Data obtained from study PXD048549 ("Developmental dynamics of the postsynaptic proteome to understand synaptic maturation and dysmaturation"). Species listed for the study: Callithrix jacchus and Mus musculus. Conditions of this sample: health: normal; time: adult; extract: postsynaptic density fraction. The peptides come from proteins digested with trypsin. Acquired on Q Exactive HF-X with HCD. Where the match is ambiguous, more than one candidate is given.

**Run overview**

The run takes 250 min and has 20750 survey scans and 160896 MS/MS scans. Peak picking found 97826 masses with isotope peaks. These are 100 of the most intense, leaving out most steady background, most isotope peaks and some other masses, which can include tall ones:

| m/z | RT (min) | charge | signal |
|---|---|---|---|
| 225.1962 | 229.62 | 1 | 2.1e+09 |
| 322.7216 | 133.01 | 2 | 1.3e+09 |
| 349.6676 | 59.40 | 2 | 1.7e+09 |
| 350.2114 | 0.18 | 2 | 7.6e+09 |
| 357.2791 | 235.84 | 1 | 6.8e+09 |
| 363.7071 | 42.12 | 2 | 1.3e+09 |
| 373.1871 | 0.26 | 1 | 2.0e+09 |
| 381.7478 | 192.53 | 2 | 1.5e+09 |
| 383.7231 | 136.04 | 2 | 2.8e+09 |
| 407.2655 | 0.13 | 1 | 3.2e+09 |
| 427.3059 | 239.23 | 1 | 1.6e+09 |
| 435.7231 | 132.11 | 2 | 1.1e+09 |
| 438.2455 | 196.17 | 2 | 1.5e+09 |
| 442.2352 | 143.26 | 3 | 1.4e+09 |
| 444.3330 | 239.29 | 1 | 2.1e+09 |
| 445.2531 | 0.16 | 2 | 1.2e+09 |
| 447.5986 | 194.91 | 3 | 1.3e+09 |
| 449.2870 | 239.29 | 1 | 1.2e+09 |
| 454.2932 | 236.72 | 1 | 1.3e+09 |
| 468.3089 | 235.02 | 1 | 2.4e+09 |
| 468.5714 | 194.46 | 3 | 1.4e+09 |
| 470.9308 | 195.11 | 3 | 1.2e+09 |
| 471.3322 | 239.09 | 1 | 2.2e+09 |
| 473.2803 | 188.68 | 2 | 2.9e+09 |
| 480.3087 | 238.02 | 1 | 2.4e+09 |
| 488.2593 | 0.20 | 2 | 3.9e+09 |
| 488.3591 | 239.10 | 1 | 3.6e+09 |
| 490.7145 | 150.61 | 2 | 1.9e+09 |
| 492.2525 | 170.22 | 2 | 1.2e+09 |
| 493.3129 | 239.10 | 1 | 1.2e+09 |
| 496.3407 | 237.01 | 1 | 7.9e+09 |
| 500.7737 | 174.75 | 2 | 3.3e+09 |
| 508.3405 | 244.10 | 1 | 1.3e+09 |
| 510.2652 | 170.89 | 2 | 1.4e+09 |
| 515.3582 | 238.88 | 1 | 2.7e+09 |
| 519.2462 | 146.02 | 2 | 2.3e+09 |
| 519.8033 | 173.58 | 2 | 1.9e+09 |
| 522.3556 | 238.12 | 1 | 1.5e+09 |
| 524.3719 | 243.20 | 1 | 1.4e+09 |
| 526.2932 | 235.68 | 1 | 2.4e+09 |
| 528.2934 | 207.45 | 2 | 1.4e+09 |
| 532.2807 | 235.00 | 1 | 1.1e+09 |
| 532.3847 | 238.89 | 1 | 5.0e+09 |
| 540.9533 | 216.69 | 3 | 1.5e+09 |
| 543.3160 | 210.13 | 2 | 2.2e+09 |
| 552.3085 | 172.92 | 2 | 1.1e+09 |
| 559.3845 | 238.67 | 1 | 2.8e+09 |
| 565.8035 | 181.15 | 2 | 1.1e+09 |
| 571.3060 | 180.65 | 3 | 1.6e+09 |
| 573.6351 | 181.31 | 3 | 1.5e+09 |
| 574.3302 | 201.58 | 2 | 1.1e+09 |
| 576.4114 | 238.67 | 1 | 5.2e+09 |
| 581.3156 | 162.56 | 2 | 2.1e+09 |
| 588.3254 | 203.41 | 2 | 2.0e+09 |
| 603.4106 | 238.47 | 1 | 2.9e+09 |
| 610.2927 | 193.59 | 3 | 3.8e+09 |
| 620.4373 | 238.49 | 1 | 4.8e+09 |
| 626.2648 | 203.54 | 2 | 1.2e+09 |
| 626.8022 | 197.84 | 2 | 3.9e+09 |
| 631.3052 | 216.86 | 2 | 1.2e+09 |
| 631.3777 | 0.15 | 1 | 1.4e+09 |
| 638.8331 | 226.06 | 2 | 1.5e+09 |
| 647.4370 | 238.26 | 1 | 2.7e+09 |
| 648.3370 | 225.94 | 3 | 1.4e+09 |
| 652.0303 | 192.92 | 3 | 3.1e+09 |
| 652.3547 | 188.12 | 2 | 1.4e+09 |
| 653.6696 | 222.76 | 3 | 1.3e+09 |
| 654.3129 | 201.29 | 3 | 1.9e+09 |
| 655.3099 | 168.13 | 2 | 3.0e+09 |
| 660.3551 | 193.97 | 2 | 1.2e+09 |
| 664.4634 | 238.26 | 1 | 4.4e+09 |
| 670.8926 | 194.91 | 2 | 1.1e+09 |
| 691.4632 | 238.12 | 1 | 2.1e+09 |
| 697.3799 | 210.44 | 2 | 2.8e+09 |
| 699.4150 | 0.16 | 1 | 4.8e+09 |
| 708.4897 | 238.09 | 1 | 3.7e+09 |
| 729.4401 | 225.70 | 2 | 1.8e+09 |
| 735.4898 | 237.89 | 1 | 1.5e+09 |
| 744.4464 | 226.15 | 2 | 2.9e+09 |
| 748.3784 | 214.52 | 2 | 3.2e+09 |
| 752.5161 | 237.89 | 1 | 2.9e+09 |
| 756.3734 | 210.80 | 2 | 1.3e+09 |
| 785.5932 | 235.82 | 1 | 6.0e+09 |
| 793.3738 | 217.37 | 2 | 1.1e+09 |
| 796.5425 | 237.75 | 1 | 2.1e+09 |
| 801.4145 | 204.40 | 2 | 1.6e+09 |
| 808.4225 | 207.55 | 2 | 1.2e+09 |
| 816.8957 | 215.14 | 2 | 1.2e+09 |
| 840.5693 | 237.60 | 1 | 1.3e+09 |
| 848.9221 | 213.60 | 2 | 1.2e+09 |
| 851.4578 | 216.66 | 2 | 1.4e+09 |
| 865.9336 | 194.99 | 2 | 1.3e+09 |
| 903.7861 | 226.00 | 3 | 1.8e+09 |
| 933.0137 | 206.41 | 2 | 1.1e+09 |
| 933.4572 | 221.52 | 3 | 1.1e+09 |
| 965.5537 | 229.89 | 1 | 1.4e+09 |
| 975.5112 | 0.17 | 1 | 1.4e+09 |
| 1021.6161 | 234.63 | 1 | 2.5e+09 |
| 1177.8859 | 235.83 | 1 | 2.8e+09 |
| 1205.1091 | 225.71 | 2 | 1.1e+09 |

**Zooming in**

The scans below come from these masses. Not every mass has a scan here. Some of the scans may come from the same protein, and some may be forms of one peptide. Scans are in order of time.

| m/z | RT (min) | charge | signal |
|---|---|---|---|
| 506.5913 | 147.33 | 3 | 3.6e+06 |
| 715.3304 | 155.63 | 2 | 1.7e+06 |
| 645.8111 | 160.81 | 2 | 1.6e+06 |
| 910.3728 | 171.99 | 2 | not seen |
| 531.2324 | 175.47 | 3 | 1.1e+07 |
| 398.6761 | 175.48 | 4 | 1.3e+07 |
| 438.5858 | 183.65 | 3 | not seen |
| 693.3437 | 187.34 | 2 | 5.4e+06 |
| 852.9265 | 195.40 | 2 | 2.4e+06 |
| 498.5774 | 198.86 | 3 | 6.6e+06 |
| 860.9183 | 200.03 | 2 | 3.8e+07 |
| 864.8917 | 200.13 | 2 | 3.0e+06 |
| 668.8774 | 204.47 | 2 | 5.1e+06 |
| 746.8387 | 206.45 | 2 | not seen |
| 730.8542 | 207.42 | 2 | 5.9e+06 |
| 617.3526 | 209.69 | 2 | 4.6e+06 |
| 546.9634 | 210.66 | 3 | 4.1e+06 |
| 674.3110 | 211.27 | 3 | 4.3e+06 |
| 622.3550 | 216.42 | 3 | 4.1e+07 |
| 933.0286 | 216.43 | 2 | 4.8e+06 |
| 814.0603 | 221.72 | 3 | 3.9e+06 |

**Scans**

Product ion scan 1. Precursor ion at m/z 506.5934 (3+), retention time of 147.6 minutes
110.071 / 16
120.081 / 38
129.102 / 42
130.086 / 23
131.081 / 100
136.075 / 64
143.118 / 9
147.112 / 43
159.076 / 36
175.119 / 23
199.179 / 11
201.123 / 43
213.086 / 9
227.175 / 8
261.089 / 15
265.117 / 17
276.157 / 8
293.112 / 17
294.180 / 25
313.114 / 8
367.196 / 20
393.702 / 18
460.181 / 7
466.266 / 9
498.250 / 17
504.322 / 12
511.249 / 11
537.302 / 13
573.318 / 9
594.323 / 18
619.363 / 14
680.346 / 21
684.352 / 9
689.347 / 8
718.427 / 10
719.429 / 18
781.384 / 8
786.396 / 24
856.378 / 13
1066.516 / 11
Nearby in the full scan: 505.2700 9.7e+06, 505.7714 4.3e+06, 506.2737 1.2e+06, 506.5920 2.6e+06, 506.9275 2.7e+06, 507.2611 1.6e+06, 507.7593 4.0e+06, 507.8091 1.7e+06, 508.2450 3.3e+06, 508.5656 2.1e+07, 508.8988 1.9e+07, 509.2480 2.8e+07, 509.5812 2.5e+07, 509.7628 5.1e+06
Peak labels: imm(F) 120.081, y1-H2O 129.102, y1-NH3 130.086, a2 131.081, y1 147.112, b2 159.076, y2 294.180, b4-H2O 313.114, y10^2 594.323, y12^2 680.346
Top hit: SAGDERPATEPLFK
Reliability: 90%

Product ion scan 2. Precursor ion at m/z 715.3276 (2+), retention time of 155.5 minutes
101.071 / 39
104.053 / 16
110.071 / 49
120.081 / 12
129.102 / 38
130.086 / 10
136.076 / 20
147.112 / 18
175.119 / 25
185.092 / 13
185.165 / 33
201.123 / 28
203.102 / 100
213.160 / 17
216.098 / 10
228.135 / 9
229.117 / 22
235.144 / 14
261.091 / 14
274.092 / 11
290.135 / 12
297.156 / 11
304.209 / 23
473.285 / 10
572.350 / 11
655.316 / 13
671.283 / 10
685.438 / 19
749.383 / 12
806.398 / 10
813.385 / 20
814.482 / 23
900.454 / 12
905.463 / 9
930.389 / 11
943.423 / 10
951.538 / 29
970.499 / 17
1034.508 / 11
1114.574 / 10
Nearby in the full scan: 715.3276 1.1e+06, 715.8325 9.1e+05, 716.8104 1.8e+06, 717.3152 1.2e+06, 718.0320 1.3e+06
Peak labels: imm(Q) 101.071, imm(M) 104.053, imm(Y) 136.076, y1 175.119, a2 201.123, b2 229.117, y5 655.316, y7 813.385
Top hit: EVMEQSAGIM[Oxidation]YR
Reliability: 70%
Other possibilities: TNTNYSC[Carboxymethyl]EKRR (10%); another sequence or form (20%)

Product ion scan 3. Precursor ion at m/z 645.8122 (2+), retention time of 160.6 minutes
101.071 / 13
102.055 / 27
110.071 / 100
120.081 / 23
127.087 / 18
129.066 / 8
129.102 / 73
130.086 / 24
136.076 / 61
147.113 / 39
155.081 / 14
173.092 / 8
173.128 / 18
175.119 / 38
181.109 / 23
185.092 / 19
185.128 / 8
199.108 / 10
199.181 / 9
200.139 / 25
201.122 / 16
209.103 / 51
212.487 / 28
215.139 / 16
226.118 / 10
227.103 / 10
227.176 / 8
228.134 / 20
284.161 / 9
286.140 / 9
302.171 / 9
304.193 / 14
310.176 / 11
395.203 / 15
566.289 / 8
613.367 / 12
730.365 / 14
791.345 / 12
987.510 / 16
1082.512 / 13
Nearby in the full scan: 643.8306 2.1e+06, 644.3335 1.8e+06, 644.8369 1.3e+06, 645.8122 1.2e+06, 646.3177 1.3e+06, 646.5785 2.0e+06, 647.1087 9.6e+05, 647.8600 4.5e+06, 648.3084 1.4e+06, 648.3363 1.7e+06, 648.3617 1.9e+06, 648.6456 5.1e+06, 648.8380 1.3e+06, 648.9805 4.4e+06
Peak labels: imm(E) 102.055, imm(H) 110.071, y1-H2O 129.102, y1-NH3 130.086, imm(Y) 136.076, y1 147.113, a2 181.109, b2 209.103, y2 310.176, y5 566.289, y9 1082.512
Top hit: HAIC[Carboxymethyl]EIAANYK
Reliability: 90%

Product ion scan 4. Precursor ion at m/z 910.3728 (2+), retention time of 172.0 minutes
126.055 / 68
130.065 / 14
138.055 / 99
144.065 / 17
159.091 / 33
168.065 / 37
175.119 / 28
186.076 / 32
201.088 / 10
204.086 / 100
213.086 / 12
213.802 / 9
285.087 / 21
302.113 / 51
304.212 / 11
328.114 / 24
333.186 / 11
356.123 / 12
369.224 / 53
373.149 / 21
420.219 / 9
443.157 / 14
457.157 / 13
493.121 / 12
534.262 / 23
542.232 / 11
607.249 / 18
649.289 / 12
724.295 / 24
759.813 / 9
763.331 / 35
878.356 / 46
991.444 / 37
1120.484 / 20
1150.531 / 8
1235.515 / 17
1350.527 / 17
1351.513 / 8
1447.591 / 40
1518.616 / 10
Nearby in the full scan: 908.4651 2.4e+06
Peak labels: imm(W) 159.091, y1 175.119, int. PD 213.086, b2 302.113, int. PDD 328.114, y3 333.186, b3 373.149, y4 420.219, int. PDDE 457.157, y5 534.262, y6 649.289, y13^2 724.295, y14^2 759.813, y7 763.331, y8 878.356, y9 991.444, y10 1120.484, y11 1235.515, y12 1350.527, y13 1447.591, y14 1518.616
Top hit: WDAPDDELDNDNSSAR
Reliability: 99%

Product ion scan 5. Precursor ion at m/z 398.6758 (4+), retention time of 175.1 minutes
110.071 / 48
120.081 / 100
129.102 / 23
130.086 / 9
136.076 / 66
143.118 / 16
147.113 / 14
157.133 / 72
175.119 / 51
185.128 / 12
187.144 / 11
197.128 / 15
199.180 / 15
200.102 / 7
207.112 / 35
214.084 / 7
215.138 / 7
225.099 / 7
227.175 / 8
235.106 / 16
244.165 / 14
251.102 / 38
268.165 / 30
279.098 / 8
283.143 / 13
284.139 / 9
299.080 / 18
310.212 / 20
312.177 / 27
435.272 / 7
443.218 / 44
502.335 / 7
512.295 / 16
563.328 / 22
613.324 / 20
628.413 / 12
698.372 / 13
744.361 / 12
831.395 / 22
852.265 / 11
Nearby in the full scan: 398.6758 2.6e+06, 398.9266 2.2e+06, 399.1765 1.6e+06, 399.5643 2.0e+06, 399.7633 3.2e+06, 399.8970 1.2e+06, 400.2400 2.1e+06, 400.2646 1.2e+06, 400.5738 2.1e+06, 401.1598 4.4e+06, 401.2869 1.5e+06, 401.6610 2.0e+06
Peak labels: imm(H) 110.071, imm(Y) 136.076, a2 157.133, y1 175.119, b2 185.128, int. HS 225.099, int. DY-CO 251.102, int. DY 279.098, int. C[Carboxymethyl]H 299.080, y2 312.177, y3 443.218, y5 613.324, y6 744.361, y7 831.395
Top hit: ALDYC[Carboxymethyl]HSMGIMHR
Reliability: 99%

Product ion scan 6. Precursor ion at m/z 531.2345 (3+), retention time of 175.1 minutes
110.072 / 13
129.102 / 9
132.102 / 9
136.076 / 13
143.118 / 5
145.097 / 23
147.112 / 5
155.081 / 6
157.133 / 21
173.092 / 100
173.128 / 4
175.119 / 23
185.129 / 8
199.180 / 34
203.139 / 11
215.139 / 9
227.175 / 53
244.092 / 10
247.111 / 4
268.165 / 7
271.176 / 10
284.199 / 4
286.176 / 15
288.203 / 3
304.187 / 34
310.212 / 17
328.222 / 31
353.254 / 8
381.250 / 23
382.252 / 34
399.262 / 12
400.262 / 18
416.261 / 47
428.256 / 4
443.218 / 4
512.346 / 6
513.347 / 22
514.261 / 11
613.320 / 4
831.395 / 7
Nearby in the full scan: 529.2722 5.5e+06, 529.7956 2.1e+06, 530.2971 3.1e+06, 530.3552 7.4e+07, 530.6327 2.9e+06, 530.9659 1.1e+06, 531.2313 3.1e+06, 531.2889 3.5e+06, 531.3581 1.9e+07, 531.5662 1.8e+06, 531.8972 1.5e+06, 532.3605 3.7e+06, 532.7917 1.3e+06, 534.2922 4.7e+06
The same neutral mass as scan 5, in a different charge state and at about the same time. Recurring here: scan 5's b2, y1, y3, y5 and y7.
Peak labels: imm(H) 110.072, imm(Y) 136.076, a2 157.133, y1 175.119, b2 185.129, y3 443.218, y5 613.320, y7 831.395
Top hit: ALDYC[Carboxymethyl]HSMGIMHR
Reliability: 90%

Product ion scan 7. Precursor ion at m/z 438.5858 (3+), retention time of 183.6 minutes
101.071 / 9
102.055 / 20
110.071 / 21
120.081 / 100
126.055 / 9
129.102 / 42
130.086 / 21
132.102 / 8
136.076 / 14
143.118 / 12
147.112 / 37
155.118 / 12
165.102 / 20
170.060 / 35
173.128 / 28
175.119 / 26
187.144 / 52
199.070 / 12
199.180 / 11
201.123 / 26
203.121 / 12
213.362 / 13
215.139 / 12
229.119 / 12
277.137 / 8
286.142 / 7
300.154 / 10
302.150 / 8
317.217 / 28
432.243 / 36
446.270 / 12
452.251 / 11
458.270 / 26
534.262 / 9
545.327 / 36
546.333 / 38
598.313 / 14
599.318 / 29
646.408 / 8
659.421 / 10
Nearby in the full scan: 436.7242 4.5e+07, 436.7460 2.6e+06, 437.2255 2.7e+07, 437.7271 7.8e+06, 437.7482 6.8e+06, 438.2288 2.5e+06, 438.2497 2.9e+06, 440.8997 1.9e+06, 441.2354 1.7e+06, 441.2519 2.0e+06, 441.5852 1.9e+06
Peak labels: y1 175.119, a2 187.144, b2 215.139, y4 458.270
Top hit: TLADIVKDPVSR
Reliability: 50%
Other possibilities: EVIRQLEEGLK (10%); another sequence or form (40%)

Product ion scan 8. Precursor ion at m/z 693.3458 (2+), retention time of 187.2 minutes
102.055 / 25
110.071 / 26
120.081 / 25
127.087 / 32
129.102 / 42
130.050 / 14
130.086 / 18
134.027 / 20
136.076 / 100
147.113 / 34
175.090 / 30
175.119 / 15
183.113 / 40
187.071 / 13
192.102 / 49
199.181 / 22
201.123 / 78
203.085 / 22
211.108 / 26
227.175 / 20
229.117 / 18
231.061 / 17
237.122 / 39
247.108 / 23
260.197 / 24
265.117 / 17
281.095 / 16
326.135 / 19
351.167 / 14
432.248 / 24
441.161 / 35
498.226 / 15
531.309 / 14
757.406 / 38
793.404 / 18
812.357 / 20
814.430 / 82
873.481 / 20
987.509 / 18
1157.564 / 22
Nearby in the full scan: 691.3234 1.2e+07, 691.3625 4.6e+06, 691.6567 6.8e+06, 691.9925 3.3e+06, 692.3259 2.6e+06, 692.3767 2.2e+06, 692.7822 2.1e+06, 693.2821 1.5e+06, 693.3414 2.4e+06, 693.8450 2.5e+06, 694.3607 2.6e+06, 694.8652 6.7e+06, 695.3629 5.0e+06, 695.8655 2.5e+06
Peak labels: a1 102.055, y1-H2O 129.102, y1-NH3 130.086, y1 147.113, a2 201.123, b2-H2O 211.108, b2 229.117, y2 260.197, b3-H2O 326.135, y4 432.248, b4-H2O 441.161, y5 531.309, y7 757.406, y8 814.430, y11 1157.564
Top hit: EVDDLGPEVGDIK
Reliability: 99%

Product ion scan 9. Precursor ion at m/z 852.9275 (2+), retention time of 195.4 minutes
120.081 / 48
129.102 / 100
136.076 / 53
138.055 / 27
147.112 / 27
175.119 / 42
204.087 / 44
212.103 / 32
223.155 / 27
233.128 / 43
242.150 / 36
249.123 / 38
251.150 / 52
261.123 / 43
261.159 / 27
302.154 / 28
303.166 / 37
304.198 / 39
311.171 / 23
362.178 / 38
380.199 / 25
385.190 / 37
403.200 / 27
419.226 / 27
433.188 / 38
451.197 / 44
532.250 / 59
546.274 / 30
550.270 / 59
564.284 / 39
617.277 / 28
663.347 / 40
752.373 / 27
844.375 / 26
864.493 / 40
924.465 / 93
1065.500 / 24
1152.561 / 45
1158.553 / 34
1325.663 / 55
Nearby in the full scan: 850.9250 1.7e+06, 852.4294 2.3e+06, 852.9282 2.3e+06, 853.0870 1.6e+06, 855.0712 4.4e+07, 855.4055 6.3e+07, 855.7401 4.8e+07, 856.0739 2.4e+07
Peak labels: y1 175.119, a2 223.155, b2 251.150, b3-H2O 362.178, b3 380.199, y13^2 663.347, y13 1325.663
Top hit: HLEPPDSLEAAEAGIR
Reliability: 55%
Other possibilities: another sequence or form (45%)

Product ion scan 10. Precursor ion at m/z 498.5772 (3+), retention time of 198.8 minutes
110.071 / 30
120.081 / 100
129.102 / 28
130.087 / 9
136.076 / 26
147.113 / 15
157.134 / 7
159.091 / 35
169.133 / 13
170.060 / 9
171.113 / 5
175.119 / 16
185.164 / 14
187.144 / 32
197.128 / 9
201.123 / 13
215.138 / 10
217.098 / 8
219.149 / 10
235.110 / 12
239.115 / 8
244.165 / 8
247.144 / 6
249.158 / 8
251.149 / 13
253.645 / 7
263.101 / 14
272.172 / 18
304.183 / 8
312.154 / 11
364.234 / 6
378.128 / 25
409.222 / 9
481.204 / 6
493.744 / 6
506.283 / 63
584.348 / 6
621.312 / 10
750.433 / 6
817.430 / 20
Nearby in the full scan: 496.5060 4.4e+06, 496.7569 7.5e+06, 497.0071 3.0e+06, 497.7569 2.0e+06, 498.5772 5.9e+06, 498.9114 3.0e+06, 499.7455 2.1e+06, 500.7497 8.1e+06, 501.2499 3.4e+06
Peak labels: imm(H) 110.071, imm(F) 120.081, imm(W) 159.091, int. PV-CO 169.133, y1 175.119, int. PV 197.128, a2 235.110, y4^2 253.645, b2 263.101, y2 272.172, int. PVD 312.154, b3 378.128, y7^2 409.222, y8-NH3^2 493.744, y4 506.283, y5 621.312, y7 817.430
Top hit: FDDIWPVDPHPR
Reliability: 99%

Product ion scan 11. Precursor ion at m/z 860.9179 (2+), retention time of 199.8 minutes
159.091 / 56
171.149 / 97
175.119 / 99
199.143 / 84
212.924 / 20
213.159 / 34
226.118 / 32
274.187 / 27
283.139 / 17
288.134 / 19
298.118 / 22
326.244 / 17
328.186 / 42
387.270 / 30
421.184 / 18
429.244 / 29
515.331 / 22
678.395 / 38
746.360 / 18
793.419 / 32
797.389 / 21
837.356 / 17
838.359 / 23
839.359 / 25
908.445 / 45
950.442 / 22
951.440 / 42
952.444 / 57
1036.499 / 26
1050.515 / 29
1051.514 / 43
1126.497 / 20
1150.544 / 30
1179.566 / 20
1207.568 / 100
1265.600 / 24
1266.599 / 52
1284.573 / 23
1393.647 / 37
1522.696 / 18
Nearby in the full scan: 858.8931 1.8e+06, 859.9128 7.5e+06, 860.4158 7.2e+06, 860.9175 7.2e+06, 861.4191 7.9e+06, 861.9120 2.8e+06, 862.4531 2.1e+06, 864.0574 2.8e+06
Peak labels: imm(W) 159.091, a2 171.149, y1 175.119, b2 199.143, int. LV 213.159, y2 274.187, b3 328.186, y3 387.270, y4 515.331, y5 678.395, y6 793.419, y7 908.445, y8 1036.499, y9 1150.544, y10 1207.568, y11 1393.647, y12 1522.696
Top hit: VVEWGNQDDYQLVR
Reliability: 99%

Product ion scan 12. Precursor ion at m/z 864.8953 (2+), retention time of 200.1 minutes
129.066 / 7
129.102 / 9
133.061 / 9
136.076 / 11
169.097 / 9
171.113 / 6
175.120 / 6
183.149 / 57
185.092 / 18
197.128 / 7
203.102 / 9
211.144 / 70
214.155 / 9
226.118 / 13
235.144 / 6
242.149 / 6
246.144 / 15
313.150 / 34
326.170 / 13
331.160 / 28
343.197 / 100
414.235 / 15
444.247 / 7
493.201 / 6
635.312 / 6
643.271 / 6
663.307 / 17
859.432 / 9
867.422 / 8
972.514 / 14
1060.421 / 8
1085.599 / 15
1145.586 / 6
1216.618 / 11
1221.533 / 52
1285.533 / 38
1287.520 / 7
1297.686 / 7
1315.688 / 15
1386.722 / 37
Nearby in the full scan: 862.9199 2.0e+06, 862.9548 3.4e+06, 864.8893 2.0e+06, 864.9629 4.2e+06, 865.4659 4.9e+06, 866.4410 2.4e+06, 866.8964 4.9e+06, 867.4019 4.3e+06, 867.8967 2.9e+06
Peak labels: imm(Y) 136.076, y1 175.120, b2-H2O 185.092, b2 203.102, b3-H2O 313.150, b3 331.160, int. TQI 343.197, b4 444.247, y9^2 643.271, y7 1060.421, y9-CH4SO 1221.533, y9 1285.533
Top hit: TTQIPQWC[Carboxymethyl]VEYM[Oxidation]R
Reliability: 90%

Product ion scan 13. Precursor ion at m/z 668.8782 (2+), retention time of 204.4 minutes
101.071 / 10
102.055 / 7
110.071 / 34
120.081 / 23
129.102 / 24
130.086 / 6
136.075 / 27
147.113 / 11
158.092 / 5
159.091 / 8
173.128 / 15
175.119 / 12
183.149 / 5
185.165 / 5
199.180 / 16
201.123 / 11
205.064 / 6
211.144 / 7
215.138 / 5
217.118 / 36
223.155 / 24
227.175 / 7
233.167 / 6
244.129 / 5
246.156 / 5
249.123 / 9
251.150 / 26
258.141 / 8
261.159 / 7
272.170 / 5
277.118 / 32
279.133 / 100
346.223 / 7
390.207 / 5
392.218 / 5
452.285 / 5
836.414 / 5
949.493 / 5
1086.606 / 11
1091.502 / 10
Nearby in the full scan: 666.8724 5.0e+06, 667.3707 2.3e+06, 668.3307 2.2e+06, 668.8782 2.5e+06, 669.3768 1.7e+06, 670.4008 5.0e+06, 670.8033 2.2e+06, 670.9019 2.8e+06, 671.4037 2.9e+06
Peak labels: imm(Q) 101.071, imm(E) 102.055, imm(H) 110.071, y1-H2O 129.102, y1-NH3 130.086, y1 147.113, a2 223.155, b2 251.150, y2-NH3 258.141, b3-H2O 346.223, b7 836.414, b8 949.493, y9 1086.606
Top hit: HLLEVEDLLQK
Reliability: 90%

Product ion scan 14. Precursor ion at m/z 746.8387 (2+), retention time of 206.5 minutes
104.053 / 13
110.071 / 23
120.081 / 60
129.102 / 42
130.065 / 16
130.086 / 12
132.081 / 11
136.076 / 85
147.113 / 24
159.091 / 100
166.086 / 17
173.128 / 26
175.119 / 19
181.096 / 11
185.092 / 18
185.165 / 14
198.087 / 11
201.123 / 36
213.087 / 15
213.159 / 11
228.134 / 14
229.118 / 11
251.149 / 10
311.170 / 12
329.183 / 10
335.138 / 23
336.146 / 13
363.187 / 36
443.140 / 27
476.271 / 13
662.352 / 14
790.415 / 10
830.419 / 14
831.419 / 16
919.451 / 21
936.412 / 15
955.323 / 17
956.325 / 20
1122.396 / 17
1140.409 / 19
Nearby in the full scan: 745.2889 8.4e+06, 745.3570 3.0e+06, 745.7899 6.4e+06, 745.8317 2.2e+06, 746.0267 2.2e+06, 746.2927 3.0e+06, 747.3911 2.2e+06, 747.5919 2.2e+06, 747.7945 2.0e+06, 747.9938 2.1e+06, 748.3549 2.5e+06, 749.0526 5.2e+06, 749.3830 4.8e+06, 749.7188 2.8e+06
Peak labels: y1-H2O 129.102, y1-NH3 130.086, y1 147.113, imm(W) 159.091, b2-H2O 213.087, y3 363.187, b4-H2O 443.140, y4 476.271, y5 662.352, y6 790.415, y7 919.451
Top hit: ETDDLEQWISEK
Reliability: 90%

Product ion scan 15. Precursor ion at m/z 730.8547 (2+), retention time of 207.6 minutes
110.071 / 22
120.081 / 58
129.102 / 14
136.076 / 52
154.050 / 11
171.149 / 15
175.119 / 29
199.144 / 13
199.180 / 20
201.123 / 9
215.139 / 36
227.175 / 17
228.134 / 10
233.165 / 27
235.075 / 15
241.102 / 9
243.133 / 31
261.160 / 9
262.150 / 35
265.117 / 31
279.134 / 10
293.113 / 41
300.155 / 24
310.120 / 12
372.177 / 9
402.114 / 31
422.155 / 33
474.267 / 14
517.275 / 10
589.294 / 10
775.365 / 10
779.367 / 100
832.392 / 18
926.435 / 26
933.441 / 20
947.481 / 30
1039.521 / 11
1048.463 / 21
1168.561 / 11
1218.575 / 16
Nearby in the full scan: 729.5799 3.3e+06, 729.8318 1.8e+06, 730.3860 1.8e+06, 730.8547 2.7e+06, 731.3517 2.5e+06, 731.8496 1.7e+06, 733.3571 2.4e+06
Peak labels: y1 175.119, a2 215.139, b2 243.133, b3 300.155, y4 474.267, y5 589.294, y6 775.365, y7 832.392, y8 933.441, y9 1048.463, y11 1218.575
Top hit: LEGLDTGWDALDR
Reliability: 99%
Looks chimeric with: YEELFPAFSDSR (2+), giving y2 262.150, b2 293.113, b3 422.155, y7 779.367, y8 926.435, y9 1039.521, y10 1168.561

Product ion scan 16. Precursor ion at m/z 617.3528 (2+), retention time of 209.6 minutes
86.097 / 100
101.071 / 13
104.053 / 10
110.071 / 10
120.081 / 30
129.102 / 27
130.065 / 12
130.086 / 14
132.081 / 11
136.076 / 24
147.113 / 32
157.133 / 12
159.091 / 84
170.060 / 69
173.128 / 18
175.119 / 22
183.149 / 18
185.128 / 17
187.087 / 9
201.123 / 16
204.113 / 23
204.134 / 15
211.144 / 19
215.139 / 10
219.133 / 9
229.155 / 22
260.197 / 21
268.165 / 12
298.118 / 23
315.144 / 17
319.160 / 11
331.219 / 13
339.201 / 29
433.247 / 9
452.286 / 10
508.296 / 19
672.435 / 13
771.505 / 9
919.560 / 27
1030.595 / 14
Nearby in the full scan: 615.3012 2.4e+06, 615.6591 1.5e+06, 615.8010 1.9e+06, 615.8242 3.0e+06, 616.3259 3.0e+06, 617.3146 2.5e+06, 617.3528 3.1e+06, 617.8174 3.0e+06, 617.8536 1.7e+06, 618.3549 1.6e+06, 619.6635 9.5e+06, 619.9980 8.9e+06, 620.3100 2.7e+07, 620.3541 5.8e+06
Peak labels: imm(L/I) 86.097, imm(Q) 101.071, imm(F) 120.081, y1-H2O 129.102, y1-NH3 130.086, y1 147.113, imm(W) 159.091, int. TL 215.139, y2 260.197, b2-NH3 298.118, b2 315.144, y8 919.560, y9-NH3 1030.595
Top hit: WQAFQTLVLK
Reliability: 90%

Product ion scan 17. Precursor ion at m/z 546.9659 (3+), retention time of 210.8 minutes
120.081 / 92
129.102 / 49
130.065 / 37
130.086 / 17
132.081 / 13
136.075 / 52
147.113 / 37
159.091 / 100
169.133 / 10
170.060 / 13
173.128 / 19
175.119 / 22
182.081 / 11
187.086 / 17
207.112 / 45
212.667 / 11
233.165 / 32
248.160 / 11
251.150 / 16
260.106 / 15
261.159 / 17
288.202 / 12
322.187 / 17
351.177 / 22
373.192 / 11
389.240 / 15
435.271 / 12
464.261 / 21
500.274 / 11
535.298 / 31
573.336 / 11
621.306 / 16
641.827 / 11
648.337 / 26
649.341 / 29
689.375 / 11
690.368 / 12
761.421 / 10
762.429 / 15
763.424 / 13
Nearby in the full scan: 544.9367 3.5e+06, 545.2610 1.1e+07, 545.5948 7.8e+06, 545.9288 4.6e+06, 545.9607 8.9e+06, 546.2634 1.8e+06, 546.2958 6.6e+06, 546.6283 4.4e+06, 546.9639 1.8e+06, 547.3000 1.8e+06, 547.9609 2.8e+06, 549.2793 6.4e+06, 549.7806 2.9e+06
Peak labels: y1-H2O 129.102, y1-NH3 130.086, y1 147.113, imm(W) 159.091, y2 248.160, b3 322.187, b4 435.271
Top hit: ALHLLWDELQATTK
Reliability: 70%
Other possibilities: another sequence or form (30%)
Looks chimeric with: NVHLAPGWLMQLEK (3+), giving b3 351.177, y3 389.240, b4 464.261, b5 535.298, y5 648.337, b7 689.375, y6 761.421

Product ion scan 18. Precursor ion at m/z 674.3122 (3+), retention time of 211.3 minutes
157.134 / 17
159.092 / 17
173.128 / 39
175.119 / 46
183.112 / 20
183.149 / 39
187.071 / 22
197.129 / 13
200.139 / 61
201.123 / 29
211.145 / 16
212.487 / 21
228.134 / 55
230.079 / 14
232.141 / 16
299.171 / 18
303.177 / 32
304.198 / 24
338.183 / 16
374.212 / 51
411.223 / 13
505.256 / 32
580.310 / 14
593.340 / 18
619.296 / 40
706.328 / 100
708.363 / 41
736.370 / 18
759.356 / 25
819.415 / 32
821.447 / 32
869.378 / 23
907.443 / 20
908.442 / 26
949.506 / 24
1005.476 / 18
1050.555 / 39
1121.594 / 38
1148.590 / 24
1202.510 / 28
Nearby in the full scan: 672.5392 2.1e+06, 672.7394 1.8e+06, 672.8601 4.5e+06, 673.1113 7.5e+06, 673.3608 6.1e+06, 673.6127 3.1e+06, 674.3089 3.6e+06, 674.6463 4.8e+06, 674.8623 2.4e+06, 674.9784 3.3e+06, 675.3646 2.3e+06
Peak labels: a2 173.128, y1 175.119, b2-H2O 183.112, int. GE 187.071, b2 201.123, y2 232.141, y3 303.177, b3 338.183, y4 374.212, y5 505.256, b5 580.310, y6 619.296, y7 706.328, b6 708.363, y8 819.415, b7 869.378, y10 1005.476, b10 1202.510
Top hit: ISHLEQC[Carboxymethyl]FGELSNMAAGR
Reliability: 99%

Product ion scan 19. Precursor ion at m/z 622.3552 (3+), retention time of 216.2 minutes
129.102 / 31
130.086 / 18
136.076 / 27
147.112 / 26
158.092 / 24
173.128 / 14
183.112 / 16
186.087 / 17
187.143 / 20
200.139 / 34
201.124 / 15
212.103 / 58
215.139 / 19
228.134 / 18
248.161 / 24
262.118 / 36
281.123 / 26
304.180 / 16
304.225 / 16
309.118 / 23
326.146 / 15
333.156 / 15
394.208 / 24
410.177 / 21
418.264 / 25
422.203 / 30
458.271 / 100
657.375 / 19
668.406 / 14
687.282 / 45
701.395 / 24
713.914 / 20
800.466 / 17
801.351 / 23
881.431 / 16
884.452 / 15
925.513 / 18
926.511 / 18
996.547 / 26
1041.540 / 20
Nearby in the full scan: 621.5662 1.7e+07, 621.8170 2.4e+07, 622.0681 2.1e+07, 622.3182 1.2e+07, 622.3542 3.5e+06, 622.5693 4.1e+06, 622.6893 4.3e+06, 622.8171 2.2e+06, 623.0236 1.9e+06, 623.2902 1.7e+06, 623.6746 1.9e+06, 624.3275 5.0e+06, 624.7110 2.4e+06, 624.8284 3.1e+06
Peak labels: y1-NH3 158.092, b3 212.103, b4-NH3 309.118, b4 326.146, b5-NH3 422.203, y4 458.271, y12^2 657.375, y6 701.395, y13^2 713.914, y7 800.466
Top hit: GGPNIITLADIVKDPVSR
Reliability: 90%

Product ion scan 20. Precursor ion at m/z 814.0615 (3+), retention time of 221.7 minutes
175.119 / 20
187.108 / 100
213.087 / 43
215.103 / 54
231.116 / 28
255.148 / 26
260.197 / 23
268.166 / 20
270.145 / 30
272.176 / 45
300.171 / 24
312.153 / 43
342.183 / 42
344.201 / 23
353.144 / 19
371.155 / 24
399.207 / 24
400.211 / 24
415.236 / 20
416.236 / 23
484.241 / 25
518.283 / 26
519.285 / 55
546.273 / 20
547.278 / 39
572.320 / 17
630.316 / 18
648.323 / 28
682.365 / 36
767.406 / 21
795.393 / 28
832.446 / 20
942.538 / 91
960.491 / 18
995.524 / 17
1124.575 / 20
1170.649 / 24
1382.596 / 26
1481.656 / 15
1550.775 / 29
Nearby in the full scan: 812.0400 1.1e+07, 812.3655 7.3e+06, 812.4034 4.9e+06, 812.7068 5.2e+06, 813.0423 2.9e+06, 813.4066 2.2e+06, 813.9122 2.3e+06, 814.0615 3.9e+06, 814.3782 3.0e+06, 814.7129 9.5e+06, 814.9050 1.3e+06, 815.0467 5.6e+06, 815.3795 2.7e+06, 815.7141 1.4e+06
Peak labels: y1 175.119, a2 272.176, b2 300.171, b5 630.316, y6 767.406, y8 995.524, y9 1124.575, y13 1550.775
Top hit: WLAQMEMPDTLEDLEVVQHR
Reliability: 90%

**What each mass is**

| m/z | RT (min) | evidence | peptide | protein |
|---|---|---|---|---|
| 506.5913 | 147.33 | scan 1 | SAGDERPATEPLFK | SPTB |
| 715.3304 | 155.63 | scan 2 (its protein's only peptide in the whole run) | EVMEQSAGIM[Oxidation]YR (uncertain) | Lypd1, if the peptide is right (rests on one peptide) |
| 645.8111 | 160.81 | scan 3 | HAIC[Carboxymethyl]EIAANYK | SPTB |
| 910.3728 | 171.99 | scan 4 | WDAPDDELDNDNSSAR | SPTB |
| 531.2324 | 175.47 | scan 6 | ALDYC[Carboxymethyl]HSMGIMHR | Csnk2a1 |
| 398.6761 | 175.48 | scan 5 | ALDYC[Carboxymethyl]HSMGIMHR | Csnk2a1 |
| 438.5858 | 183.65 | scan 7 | TLADIVKDPVSR (uncertain) | Csnk2a1, if the peptide is right |
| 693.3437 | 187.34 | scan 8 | EVDDLGPEVGDIK | Dhx15 |
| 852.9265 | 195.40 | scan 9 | HLEPPDSLEAAEAGIR (uncertain) | SPTB, if the peptide is right |
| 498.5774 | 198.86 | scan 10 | FDDIWPVDPHPR | HAX1 |
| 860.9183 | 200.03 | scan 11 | VVEWGNQDDYQLVR | Csnk2a1 |
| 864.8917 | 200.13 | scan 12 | TTQIPQWC[Carboxymethyl]VEYM[Oxidation]R | Dhx15 |
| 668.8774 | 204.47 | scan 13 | HLLEVEDLLQK | SPTB |
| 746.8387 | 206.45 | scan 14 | ETDDLEQWISEK | SPTB |
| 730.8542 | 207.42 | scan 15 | LEGLDTGWDALDR | SPTB |
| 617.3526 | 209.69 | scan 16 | WQAFQTLVLK | SPTB |
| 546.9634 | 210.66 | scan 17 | ALHLLWDELQATTK (uncertain) | SPTB, if the peptide is right |
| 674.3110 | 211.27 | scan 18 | ISHLEQC[Carboxymethyl]FGELSNMAAGR | SPTB |
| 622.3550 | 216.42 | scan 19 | GGPNIITLADIVKDPVSR | Csnk2a1 |
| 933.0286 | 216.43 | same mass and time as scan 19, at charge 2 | GGPNIITLADIVKDPVSR | Csnk2a1 |
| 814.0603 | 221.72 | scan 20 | WLAQMEMPDTLEDLEVVQHR | SPTB |

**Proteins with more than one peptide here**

- Scans 1, 3, 4, 13, 14, 15, 16, 18 and 20: 9 peptides of Spectrin beta chain (SPTB, A0A8I3WYQ4). These scans cover residues 23-38, 559-569, 612-629, 870-889, 936-945, 1143-1155, 1698-1709, 2142-2155 and 2241-2251 of its 2329 residues. Scans 9 and 17 may belong here too.
- Scans 5, 6, 11 and 19: 3 peptides of Casein kinase II subunit alpha (Csnk2a1, Q60737, Mus musculus). These scans cover residues 30-43, 90-107 and 143-155 of its 391 residues. Scan 7 may belong here too.
- Scans 8 and 12: 2 peptides of ATP-dependent RNA helicase DHX15 (Dhx15, O35286, Mus musculus). These scans cover residues 167-179 and 372-384 of its 795 residues.